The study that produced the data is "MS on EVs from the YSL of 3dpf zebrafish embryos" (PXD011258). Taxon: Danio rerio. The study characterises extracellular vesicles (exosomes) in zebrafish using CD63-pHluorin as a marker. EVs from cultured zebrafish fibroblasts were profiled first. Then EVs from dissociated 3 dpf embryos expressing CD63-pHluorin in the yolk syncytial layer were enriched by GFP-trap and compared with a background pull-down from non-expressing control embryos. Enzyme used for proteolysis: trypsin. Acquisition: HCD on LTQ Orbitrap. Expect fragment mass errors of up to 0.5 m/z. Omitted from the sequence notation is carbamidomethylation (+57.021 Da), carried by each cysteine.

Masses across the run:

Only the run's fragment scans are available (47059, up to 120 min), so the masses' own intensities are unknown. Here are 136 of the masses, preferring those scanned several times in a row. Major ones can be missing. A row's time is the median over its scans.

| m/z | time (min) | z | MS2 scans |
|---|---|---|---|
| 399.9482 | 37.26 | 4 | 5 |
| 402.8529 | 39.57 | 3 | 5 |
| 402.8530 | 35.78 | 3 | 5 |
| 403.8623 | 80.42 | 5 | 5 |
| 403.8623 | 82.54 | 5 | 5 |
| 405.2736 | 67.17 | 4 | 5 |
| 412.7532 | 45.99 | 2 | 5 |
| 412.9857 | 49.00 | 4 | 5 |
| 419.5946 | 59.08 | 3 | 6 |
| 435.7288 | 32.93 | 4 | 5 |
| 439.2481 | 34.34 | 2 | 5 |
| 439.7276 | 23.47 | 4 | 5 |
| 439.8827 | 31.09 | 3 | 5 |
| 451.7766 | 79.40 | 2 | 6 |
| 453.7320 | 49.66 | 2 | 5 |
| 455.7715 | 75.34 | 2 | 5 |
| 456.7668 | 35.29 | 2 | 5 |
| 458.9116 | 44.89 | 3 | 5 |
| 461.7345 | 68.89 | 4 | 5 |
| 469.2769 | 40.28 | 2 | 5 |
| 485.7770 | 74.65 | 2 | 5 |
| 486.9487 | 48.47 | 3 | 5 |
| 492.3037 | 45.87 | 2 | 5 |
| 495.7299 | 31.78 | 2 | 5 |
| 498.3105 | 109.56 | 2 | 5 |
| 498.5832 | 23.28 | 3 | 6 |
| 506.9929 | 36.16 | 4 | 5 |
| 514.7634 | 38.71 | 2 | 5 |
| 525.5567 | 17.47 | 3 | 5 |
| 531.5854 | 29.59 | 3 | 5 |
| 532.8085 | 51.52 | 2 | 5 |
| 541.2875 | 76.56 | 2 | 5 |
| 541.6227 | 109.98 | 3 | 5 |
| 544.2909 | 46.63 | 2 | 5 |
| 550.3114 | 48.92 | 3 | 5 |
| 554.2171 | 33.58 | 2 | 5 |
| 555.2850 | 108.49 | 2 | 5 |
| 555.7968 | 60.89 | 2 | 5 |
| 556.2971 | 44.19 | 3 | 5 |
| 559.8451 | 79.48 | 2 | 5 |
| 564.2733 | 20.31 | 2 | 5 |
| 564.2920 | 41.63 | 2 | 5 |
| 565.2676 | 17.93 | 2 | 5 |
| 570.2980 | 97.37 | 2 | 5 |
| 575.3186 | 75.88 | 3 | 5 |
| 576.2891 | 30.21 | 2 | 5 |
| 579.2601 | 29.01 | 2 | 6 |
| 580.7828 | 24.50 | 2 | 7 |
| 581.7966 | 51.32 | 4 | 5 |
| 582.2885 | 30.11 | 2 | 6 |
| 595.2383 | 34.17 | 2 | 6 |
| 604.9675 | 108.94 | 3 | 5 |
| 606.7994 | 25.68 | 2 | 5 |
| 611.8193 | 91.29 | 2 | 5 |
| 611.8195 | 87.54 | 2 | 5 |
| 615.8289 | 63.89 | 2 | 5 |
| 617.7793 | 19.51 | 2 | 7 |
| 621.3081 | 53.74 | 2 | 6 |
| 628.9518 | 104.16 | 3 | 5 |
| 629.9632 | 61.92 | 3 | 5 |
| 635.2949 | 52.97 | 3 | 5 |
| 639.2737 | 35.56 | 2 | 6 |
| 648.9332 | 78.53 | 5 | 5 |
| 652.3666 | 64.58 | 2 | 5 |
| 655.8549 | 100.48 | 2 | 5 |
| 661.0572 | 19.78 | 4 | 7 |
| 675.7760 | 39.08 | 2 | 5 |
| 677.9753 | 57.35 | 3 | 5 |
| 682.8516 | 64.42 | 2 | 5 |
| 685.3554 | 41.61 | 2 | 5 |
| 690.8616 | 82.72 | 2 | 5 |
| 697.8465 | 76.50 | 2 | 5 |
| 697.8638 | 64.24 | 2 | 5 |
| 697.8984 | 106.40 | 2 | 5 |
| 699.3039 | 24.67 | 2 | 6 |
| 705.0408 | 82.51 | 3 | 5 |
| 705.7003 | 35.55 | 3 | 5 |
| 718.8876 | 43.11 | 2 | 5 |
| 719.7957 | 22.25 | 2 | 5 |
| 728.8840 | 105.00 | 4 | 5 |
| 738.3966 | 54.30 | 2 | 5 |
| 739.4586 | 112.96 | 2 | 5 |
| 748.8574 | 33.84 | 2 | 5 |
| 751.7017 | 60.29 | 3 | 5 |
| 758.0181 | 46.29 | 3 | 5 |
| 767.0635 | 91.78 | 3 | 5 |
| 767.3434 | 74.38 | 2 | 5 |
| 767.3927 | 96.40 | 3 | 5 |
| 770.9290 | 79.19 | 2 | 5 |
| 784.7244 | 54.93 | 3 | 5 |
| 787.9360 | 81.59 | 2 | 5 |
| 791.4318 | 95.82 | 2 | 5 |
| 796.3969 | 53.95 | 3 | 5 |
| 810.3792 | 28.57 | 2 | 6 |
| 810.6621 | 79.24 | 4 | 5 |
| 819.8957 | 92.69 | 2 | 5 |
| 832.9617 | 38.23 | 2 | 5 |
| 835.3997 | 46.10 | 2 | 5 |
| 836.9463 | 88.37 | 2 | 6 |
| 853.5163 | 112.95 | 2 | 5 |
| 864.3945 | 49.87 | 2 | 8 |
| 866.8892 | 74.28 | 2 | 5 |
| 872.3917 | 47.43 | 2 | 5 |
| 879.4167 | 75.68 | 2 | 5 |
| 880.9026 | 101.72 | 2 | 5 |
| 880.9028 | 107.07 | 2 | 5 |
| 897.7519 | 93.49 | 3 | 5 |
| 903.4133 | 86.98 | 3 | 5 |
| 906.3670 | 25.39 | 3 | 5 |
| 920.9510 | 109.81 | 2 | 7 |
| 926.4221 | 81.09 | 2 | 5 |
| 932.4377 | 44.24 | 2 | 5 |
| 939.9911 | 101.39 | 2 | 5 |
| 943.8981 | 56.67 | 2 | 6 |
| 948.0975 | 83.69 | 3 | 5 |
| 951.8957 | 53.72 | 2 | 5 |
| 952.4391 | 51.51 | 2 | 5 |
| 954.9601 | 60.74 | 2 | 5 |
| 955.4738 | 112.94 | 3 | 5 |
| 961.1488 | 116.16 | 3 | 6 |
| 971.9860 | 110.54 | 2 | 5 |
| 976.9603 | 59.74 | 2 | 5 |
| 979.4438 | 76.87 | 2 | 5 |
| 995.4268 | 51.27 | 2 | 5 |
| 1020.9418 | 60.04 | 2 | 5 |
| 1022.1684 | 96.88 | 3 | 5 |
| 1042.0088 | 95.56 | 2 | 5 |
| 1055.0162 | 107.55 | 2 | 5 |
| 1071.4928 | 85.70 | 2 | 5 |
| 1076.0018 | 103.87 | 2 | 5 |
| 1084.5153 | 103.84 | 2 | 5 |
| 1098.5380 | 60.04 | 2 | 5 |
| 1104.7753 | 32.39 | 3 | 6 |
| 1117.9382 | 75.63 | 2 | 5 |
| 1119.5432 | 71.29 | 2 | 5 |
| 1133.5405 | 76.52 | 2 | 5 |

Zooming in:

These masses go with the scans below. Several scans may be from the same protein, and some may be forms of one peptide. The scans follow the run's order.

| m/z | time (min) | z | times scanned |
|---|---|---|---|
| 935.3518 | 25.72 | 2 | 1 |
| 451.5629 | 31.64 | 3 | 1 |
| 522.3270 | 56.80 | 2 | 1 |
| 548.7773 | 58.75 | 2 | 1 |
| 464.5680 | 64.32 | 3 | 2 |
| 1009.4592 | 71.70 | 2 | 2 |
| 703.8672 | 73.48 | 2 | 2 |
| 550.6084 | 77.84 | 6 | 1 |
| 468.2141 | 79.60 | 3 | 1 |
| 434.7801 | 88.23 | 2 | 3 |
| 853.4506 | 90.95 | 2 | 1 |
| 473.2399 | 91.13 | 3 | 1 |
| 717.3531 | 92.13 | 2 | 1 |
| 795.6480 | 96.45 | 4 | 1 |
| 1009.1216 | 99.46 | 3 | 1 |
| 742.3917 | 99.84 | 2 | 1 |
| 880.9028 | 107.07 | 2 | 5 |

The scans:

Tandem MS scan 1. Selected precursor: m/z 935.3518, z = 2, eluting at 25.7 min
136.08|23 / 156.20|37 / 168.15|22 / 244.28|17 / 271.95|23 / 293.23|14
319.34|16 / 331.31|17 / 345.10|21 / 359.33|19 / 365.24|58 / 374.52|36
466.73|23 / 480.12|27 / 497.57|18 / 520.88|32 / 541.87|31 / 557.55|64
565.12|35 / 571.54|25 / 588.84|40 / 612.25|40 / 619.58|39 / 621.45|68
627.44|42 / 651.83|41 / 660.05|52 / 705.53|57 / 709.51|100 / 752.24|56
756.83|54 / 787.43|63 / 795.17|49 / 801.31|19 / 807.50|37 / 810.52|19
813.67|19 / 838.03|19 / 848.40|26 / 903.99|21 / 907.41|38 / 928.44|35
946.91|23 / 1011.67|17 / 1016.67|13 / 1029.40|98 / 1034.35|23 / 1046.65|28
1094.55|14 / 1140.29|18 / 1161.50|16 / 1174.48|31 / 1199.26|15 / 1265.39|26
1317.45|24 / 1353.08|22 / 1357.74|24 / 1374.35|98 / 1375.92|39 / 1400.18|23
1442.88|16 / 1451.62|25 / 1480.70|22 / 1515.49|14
Match: YSNMGCQTSDNPCGAAH (0.99)
From: Beta-sarcoglycan (sgcb, Q3ZB93)
Fragment ions:
mz,ion
156.20,y(1)
365.24,b(3)
612.25,y(6)
810.52,y(15) 2+
928.44,y(9)
1029.40,y(10)
1317.45,y(12)
1374.35,y(13)
1515.49,b(13)

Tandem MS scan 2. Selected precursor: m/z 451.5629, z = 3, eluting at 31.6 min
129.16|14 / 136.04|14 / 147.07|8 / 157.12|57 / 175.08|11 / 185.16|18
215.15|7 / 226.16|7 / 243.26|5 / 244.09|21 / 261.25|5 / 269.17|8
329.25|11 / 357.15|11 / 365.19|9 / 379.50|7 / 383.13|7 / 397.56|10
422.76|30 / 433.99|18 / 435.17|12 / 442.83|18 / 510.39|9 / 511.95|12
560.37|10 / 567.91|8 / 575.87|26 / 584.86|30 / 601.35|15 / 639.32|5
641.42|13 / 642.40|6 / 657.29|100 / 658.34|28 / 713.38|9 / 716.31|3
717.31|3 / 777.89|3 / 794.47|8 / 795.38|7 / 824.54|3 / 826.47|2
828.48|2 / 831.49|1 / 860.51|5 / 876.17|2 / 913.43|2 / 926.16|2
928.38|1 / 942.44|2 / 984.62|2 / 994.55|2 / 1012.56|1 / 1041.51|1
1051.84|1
Match: ALENMHPSAVQR (0.99)
From: Myb-binding protein 1A-like protein (mybbp1a, Q6DRL5)
Fragment ions:
mz,ion
157.12,a(2) or y(1)-H2O
175.08,y(1)
185.16,b(2)
329.25,y(6) 2+
397.56,b(7) 2+ or y(7) 2+
560.37,y(5)
575.87,y(10)-H2O 2+
584.86,y(10) 2+
639.32,y(6)-H2O
641.42,y(11) 2+
657.29,y(6)
658.34,y(6) iso1
794.47,y(7)

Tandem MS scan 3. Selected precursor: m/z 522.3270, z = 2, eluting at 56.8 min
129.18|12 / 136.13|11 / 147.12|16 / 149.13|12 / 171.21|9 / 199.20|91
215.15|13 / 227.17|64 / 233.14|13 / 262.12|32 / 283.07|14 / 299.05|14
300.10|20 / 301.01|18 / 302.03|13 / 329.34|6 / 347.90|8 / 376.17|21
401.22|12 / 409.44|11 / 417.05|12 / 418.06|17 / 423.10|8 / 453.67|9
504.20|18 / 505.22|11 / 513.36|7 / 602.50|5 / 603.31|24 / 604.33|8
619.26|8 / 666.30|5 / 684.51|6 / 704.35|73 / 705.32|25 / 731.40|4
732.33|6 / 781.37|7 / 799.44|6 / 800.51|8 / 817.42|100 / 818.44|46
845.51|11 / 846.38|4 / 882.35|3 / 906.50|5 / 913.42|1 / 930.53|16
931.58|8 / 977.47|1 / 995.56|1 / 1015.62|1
Match: LLITVQTQK (0.99)
From: Erlin-1 (erlin1, Q58EG2)
Fragment ions:
mz,ion
147.12,y(1)
199.20,a(2)
227.17,b(2)
376.17,y(3)
409.44,y(7) 2+
504.20,y(4)
513.36,parent-H2O 2+
603.31,y(5)
604.33,y(5) iso1
704.35,y(6)
705.32,y(6) iso1
799.44,y(7)-H2O
800.51,y(7)-NH3
817.42,y(7)
818.44,y(7) iso1
913.42,y(8)-NH3
930.53,y(8)
931.58,y(8) iso1

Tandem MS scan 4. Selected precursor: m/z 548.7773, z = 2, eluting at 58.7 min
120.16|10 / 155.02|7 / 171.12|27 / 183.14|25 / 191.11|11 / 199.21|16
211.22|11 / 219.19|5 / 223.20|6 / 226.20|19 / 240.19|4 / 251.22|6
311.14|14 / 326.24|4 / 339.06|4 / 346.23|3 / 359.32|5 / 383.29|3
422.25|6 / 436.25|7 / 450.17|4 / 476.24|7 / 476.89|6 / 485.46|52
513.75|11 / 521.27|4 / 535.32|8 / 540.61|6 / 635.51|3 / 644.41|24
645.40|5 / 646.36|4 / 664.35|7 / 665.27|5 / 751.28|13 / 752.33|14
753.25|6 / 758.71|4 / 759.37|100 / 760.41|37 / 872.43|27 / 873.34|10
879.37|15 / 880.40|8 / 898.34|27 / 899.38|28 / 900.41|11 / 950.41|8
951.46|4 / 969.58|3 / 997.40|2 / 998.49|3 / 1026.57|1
Match: VVFSELSCR (0.99)
From: ATP-binding cassette sub-family F member 1 (abcf1, Q6NV15)
Fragment ions:
mz,ion
120.16,imm(F)
171.12,a(2)
199.21,b(2)
346.23,b(3)
422.25,y(3)
535.32,y(4)
664.35,y(5)
751.28,y(6)
898.34,y(7)
997.40,y(8)

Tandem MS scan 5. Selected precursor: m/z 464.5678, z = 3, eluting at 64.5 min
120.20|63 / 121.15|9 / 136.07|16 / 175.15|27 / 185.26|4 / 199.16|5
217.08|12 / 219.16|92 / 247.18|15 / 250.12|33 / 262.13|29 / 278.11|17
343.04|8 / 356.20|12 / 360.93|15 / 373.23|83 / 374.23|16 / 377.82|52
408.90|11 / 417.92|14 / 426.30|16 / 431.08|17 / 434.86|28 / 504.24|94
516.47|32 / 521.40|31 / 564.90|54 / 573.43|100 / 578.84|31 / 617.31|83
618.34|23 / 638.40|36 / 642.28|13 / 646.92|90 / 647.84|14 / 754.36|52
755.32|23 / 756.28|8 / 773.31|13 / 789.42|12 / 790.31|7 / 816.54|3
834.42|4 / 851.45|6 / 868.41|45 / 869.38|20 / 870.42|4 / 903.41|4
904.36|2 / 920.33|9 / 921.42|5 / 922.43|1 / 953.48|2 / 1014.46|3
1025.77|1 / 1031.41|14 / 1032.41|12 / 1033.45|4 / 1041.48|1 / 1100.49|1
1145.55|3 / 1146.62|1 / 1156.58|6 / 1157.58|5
Match: VFNYNHLMPTR (0.99)
From: Large ribosomal subunit protein eL27 (rpl27, Q7ZV82)
Fragment ions:
mz,ion
120.20,imm(F)
136.07,imm(Y)
175.15,y(1)
219.16,a(2)
247.18,b(2)
356.20,y(3)-NH3
373.23,y(3)
374.23,y(3) iso1
377.82,y(6) 2+
434.86,y(7) 2+
504.24,y(4)
516.47,y(8) 2+
573.43,y(9) 2+
617.31,y(5)
618.34,y(5) iso1
646.92,y(10) 2+
754.36,y(6)
755.32,y(6) iso1
851.45,y(7)-NH3
868.41,y(7)
869.38,y(7) iso1
1014.46,y(8)-NH3
1031.41,y(8)
1145.55,y(9)
1146.62,y(9) iso1

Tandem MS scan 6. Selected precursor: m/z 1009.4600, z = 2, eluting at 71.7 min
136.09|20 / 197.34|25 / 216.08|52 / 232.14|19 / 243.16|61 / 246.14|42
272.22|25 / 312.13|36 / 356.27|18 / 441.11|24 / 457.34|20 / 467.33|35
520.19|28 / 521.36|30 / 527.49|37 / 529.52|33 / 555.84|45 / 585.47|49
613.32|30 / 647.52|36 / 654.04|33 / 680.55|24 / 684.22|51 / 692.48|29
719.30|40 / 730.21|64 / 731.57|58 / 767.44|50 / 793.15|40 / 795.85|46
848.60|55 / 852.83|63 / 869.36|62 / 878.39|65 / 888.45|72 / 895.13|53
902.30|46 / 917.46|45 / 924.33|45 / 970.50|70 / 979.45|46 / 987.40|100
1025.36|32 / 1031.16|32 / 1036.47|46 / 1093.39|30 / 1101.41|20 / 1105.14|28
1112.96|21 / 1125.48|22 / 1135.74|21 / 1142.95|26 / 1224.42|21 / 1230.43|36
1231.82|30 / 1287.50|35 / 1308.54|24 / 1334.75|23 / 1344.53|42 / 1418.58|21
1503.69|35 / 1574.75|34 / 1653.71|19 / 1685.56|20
Match: NTEVACLENPCPLNCVK (0.99)
From: Telomerase protein component 1 (tep1, A0A8M3AXG0)
Fragment ions:
mz,ion
216.08,b(2)
246.14,y(2)
520.19,y(4)
730.21,y(6)
917.46,b(8)
987.40,y(8)
1101.41,y(9)
1230.43,y(10)
1503.69,y(12)
1574.75,y(13)

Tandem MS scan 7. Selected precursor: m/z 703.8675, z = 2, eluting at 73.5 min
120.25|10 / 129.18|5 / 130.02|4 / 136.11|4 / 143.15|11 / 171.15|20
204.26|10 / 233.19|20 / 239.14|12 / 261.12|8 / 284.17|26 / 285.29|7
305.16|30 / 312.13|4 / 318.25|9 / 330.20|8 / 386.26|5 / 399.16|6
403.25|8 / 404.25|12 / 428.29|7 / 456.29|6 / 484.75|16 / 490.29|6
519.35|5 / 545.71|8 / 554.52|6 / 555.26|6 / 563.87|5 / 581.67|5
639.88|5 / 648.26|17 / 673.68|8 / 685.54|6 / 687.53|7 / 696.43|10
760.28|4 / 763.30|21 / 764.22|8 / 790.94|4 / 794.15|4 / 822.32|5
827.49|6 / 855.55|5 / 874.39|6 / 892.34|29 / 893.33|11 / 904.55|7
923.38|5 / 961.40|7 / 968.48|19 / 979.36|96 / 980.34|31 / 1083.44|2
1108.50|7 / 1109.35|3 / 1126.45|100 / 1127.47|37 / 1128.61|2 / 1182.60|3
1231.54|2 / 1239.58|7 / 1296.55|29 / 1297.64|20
Match: unidentified

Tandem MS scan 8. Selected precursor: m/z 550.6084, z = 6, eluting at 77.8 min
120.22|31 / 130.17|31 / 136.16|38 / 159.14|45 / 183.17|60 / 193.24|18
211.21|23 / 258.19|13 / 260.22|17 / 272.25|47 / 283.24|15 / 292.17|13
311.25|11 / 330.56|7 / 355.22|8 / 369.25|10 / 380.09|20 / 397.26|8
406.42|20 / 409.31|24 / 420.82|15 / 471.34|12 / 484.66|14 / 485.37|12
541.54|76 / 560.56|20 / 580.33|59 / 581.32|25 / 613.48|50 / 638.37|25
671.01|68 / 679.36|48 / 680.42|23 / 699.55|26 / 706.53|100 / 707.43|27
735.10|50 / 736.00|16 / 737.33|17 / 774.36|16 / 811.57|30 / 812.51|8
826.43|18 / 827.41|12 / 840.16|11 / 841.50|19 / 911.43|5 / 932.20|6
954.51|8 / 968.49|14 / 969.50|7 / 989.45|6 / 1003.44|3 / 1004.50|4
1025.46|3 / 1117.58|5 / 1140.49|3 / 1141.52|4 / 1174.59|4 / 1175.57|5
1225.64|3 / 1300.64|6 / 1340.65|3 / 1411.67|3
Match: not identified

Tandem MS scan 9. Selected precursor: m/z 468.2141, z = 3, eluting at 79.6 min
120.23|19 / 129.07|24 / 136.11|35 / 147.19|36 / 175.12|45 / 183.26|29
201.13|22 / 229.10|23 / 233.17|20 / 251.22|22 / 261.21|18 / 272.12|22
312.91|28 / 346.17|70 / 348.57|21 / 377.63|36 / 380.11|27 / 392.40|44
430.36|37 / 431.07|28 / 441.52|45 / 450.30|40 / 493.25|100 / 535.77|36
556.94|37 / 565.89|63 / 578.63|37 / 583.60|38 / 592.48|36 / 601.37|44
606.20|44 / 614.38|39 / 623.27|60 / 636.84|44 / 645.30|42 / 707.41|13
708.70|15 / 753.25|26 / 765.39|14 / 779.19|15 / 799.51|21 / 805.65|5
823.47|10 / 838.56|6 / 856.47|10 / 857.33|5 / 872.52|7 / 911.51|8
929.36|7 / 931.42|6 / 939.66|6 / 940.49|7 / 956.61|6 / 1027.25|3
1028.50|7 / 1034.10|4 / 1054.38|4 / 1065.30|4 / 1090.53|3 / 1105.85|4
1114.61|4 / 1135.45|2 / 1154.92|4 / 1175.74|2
Match: not identified

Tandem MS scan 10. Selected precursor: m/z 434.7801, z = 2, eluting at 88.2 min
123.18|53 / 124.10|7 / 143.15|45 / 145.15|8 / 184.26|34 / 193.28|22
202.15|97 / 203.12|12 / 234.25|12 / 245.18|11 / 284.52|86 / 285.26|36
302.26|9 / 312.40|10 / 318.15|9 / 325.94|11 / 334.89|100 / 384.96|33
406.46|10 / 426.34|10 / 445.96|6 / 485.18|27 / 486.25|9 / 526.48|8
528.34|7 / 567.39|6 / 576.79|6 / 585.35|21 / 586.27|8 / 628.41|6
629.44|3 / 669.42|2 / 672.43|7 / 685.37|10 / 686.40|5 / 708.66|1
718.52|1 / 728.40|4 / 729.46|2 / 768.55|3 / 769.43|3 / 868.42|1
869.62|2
Match: none found

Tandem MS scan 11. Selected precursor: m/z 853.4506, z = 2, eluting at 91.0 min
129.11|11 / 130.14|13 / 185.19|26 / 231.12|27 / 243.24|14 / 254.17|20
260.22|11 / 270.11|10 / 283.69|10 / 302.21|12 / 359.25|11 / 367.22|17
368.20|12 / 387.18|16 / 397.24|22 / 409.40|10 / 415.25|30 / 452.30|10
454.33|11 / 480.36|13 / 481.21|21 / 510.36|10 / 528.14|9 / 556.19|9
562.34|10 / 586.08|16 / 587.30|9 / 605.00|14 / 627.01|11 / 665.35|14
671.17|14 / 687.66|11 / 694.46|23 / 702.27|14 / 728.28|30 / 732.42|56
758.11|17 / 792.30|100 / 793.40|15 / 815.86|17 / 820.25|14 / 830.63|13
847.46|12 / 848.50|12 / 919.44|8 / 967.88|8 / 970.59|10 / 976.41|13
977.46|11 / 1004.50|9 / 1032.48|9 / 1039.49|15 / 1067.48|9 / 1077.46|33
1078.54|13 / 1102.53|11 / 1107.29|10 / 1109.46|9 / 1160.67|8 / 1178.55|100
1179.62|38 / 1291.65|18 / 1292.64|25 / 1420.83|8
Match: LATEITTEDPEFVLK (0.99)
From: Telomerase protein component 1 (tep1, A0A8M3AXG0)
Fragment ions:
mz,ion
129.11,y(1)-H2O
185.19,b(2)
260.22,y(2)
359.25,y(3)
387.18,a(4)
397.24,b(4)-H2O
415.25,b(4)
510.36,b(5)-H2O
528.14,b(5)
732.42,y(6)
847.46,y(7)
976.41,y(8)
1077.46,y(9)
1078.54,y(9) iso1
1178.55,y(10)
1179.62,y(10) iso1
1291.65,y(11)
1420.83,y(12)

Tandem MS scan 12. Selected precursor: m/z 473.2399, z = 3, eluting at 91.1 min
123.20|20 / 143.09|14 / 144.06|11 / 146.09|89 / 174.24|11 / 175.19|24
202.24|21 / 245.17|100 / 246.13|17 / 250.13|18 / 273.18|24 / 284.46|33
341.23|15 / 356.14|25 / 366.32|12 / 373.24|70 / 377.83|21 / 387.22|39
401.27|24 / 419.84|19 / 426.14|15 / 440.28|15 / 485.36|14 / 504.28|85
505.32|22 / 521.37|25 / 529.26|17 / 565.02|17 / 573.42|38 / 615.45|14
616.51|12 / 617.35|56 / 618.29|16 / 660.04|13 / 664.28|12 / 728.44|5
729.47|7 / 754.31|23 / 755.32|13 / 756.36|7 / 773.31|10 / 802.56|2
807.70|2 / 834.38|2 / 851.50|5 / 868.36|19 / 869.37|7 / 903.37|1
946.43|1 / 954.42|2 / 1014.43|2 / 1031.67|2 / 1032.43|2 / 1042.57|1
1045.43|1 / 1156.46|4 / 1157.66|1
Against scan 5, this peptide measures about 26.02 Da heavier. Shared peaks include that scan's y(3), y(4), y(5), y(6), y(6) 2+, y(7), y(8) and y(9) 2+. Moved by the same mass: scan 5's b(2) to 273.18.
Match: [Delta:H(2)C(2)]-VFNYNHLMPTR (0.85)
From: Large ribosomal subunit protein eL27 (rpl27, Q7ZV82)
Fragment ions:
mz,ion
175.19,y(1)
245.17,a(2)
273.18,b(2)
356.14,y(3)-NH3
373.24,y(3)
377.83,y(6) 2+
387.22,b(3)
401.27,b(6) 2+
504.28,y(4)
505.32,y(4) iso1
573.42,y(9) 2+
617.35,y(5)
618.29,y(5) iso1
664.28,b(5)
754.31,y(6)
755.32,y(6) iso1
851.50,y(7)-NH3
868.36,y(7)
869.37,y(7) iso1
1014.43,y(8)-NH3
1031.67,y(8)
1045.43,b(8)

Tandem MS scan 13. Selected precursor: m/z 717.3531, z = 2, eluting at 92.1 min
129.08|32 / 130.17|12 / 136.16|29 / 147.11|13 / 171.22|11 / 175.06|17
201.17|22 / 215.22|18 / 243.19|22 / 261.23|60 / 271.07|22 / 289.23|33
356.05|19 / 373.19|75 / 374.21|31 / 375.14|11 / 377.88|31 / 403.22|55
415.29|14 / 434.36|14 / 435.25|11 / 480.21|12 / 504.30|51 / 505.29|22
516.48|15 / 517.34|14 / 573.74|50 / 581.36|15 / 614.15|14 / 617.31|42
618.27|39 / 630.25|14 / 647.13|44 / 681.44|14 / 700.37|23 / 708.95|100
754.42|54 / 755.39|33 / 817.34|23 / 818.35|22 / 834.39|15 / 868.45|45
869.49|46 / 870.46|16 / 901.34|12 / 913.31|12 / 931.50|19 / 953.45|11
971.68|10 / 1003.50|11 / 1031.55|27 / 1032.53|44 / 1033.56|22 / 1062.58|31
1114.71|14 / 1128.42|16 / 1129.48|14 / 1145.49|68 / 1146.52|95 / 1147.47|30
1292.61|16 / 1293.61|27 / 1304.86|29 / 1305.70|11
Against scan 5, this peptide measures about 42.01 Da heavier. Shared peaks include scan 5's y(6), y(6) 2+, y(7), y(8), y(8) 2+, y(9), y(9) 2+ and y(10) 2+. Shifted by that mass: scan 5's b(2) to 289.23.
Match: [Acetyl]-VFNYNHLMPTR (0.85)
From: Large ribosomal subunit protein eL27 (rpl27, Q7ZV82)
Fragment ions:
mz,ion
136.16,imm(Y)
175.06,y(1)
261.23,a(2)
271.07,b(2)-H2O
289.23,b(2)
373.19,y(3)
377.88,y(6) 2+
403.22,b(3)
504.30,y(4)
505.29,y(4) iso1
516.48,y(8) 2+
573.74,y(9) 2+
617.31,y(5)
647.13,y(10) 2+
754.42,y(6)
755.39,y(6) iso1
817.34,b(6)
868.45,y(7)
1031.55,y(8)
1145.49,y(9)
1292.61,y(10)

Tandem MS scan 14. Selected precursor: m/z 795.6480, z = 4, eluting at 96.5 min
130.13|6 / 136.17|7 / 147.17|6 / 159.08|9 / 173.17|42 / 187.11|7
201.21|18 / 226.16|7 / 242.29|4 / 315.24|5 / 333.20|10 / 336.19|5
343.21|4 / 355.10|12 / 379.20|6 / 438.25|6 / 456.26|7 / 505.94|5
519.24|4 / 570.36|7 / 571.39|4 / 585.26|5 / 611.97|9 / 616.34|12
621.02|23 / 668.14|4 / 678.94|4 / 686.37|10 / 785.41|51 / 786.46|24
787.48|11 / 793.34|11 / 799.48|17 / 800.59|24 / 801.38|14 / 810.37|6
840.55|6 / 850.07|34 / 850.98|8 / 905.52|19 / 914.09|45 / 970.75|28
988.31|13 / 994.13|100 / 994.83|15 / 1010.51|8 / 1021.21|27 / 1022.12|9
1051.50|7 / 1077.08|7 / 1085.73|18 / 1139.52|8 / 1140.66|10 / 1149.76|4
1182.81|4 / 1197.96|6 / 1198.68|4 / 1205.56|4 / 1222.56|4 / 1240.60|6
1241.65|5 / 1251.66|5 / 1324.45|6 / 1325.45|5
Match: TVVDRDVPQETLQVDEDERPELPWWK (0.99)
From: Importin-7 (ipo7, Q6NYN3)
Fragment ions:
mz,ion
130.13,y(1)-NH3
147.17,y(1)
159.08,imm(W)
173.17,a(2)
201.21,b(2)
315.24,y(2)-H2O
333.20,y(2)
505.94,b(9) 2+
519.24,y(3)
570.36,b(10) 2+
611.97,b(11)-H2O 2+ or y(9)-H2O 2+
616.34,y(4)
621.02,b(11) 2+ or y(9) 2+
686.37,b(6)
785.41,b(7)
786.46,b(7) iso1
800.59,y(12) 2+
850.07,y(13) 2+
914.09,y(14) 2+
970.75,y(15) 2+ or b(17) 2+
994.13,y(24) 3+
1010.51,b(9)
1021.21,y(16) 2+
1085.73,y(17) 2+
1139.52,b(10)
1140.66,y(18)-H2O 2+
1149.76,y(18) 2+

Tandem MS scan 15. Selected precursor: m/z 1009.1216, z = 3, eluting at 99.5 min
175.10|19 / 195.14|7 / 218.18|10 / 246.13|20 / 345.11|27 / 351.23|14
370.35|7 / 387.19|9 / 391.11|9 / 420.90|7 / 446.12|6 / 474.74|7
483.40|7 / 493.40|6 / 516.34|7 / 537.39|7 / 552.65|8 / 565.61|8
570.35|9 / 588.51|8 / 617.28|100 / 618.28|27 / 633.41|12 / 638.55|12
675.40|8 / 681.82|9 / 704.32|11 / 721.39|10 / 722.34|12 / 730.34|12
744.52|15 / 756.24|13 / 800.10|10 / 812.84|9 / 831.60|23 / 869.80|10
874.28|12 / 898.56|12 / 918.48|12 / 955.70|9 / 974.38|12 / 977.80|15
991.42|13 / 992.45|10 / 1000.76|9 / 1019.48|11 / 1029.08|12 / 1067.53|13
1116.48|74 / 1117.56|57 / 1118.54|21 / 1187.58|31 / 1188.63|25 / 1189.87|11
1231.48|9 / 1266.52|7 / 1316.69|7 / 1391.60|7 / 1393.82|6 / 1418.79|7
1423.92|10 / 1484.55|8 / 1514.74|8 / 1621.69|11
Match: NMVTQFWTEGDNANTEAPTSTIPETDR (0.99)
From: Importin-7 (ipo7, Q6NYN3)
Fragment ions:
mz,ion
175.10,y(1)
218.18,a(2)
246.13,b(2)
345.11,b(3)
391.11,y(3)
446.12,b(4)
617.28,y(5)
618.28,y(5) iso1
704.32,b(6)-NH3
721.39,b(6)
730.34,y(6)
918.48,y(8)
955.70,b(17) 2+
991.42,b(8)-NH3
992.45,b(8)-NH3 iso1
1019.48,y(9)
1116.48,y(10)
1117.56,y(10) iso1
1187.58,y(11)
1188.63,y(11) iso1
1316.69,y(12)
1514.74,y(14)-NH3

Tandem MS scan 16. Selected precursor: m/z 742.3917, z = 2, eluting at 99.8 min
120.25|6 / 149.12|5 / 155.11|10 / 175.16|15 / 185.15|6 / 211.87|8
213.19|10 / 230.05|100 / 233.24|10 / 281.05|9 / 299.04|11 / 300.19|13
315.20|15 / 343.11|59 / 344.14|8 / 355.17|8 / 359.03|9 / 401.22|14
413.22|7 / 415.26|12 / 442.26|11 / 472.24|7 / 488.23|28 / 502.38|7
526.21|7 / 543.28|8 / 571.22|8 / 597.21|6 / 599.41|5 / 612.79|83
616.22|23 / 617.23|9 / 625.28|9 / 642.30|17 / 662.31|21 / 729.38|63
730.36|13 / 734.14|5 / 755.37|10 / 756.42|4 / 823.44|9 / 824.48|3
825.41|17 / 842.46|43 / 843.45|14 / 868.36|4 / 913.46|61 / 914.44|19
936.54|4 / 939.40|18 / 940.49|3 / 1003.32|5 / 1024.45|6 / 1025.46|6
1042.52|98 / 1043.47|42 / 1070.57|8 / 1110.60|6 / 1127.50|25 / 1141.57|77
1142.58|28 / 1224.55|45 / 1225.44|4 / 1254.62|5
Match: DNIVEAIIQSPER (0.99)
From: Importin-7 (ipo7, Q6NYN3)
Fragment ions:
mz,ion
175.16,y(1)
230.05,b(2)
315.20,a(3)
343.11,b(3)
401.22,y(3)
442.26,b(4)
488.23,y(4)
543.28,a(5)
571.22,b(5)
616.22,y(5)
617.23,y(5) iso1
625.28,b(6)-NH3
642.30,b(6)
729.38,y(6)
730.36,y(6) iso1
755.37,b(7)
756.42,b(7) iso1
825.41,y(7)-NH3
842.46,y(7)
843.45,y(7) iso1
868.36,b(8)
913.46,y(8)
914.44,y(8) iso1
1024.45,y(9)-H2O
1025.46,y(9)-NH3
1042.52,y(9)
1043.47,y(9) iso1
1141.57,y(10)
1142.58,y(10) iso1
1254.62,y(11)

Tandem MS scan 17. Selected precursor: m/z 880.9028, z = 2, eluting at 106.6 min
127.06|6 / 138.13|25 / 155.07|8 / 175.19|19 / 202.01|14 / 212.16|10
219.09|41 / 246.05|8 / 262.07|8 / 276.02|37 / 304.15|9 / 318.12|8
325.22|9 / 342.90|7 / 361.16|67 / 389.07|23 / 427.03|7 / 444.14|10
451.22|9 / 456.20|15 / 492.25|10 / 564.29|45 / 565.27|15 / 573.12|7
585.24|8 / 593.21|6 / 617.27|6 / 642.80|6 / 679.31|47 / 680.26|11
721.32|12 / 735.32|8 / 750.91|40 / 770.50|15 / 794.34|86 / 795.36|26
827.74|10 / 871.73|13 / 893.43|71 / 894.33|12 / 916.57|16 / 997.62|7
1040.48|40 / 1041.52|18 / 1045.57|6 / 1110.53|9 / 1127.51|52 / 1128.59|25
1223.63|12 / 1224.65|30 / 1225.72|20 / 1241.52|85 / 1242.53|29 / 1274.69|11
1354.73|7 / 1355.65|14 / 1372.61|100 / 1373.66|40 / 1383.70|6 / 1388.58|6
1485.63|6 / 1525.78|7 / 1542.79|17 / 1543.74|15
Match: no peptide assigned

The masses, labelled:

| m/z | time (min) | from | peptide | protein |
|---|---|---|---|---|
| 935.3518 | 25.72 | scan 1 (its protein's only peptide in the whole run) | YSNMGCQTSDNPCGAAH | sgcb (rests on one peptide) |
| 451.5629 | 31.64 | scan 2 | ALENMHPSAVQR | mybbp1a |
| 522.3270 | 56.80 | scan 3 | LLITVQTQK | erlin1 |
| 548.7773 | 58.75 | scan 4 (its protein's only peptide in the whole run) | VVFSELSCR | abcf1 (rests on one peptide) |
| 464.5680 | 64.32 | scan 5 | VFNYNHLMPTR | rpl27 |
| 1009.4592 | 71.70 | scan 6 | NTEVACLENPCPLNCVK | tep1 |
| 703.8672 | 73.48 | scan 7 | unknown | - |
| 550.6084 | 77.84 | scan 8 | unknown | - |
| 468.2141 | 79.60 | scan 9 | unknown | - |
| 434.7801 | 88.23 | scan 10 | unknown | - |
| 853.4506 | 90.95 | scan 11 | LATEITTEDPEFVLK | tep1 |
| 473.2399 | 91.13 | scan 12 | [Delta:H(2)C(2)]-VFNYNHLMPTR | rpl27 |
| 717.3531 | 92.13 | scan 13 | [Acetyl]-VFNYNHLMPTR | rpl27 |
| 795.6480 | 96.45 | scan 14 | TVVDRDVPQETLQVDEDERPELPWWK | ipo7 |
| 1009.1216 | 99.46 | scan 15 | NMVTQFWTEGDNANTEAPTSTIPETDR | ipo7 |
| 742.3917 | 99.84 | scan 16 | DNIVEAIIQSPER | ipo7 |
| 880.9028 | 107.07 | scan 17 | unknown | - |

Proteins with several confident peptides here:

- Scans 6 and 11: 2 peptides of Telomerase protein component 1 (tep1, A0A8M3AXG0). These scans cover residues 273-287 and 1789-1805 of its 2677 residues.
- Scans 14, 15 and 16: 3 peptides of Importin-7 (ipo7, Q6NYN3). These scans cover residues 62-88, 93-105 and 234-259 of its 1039 residues.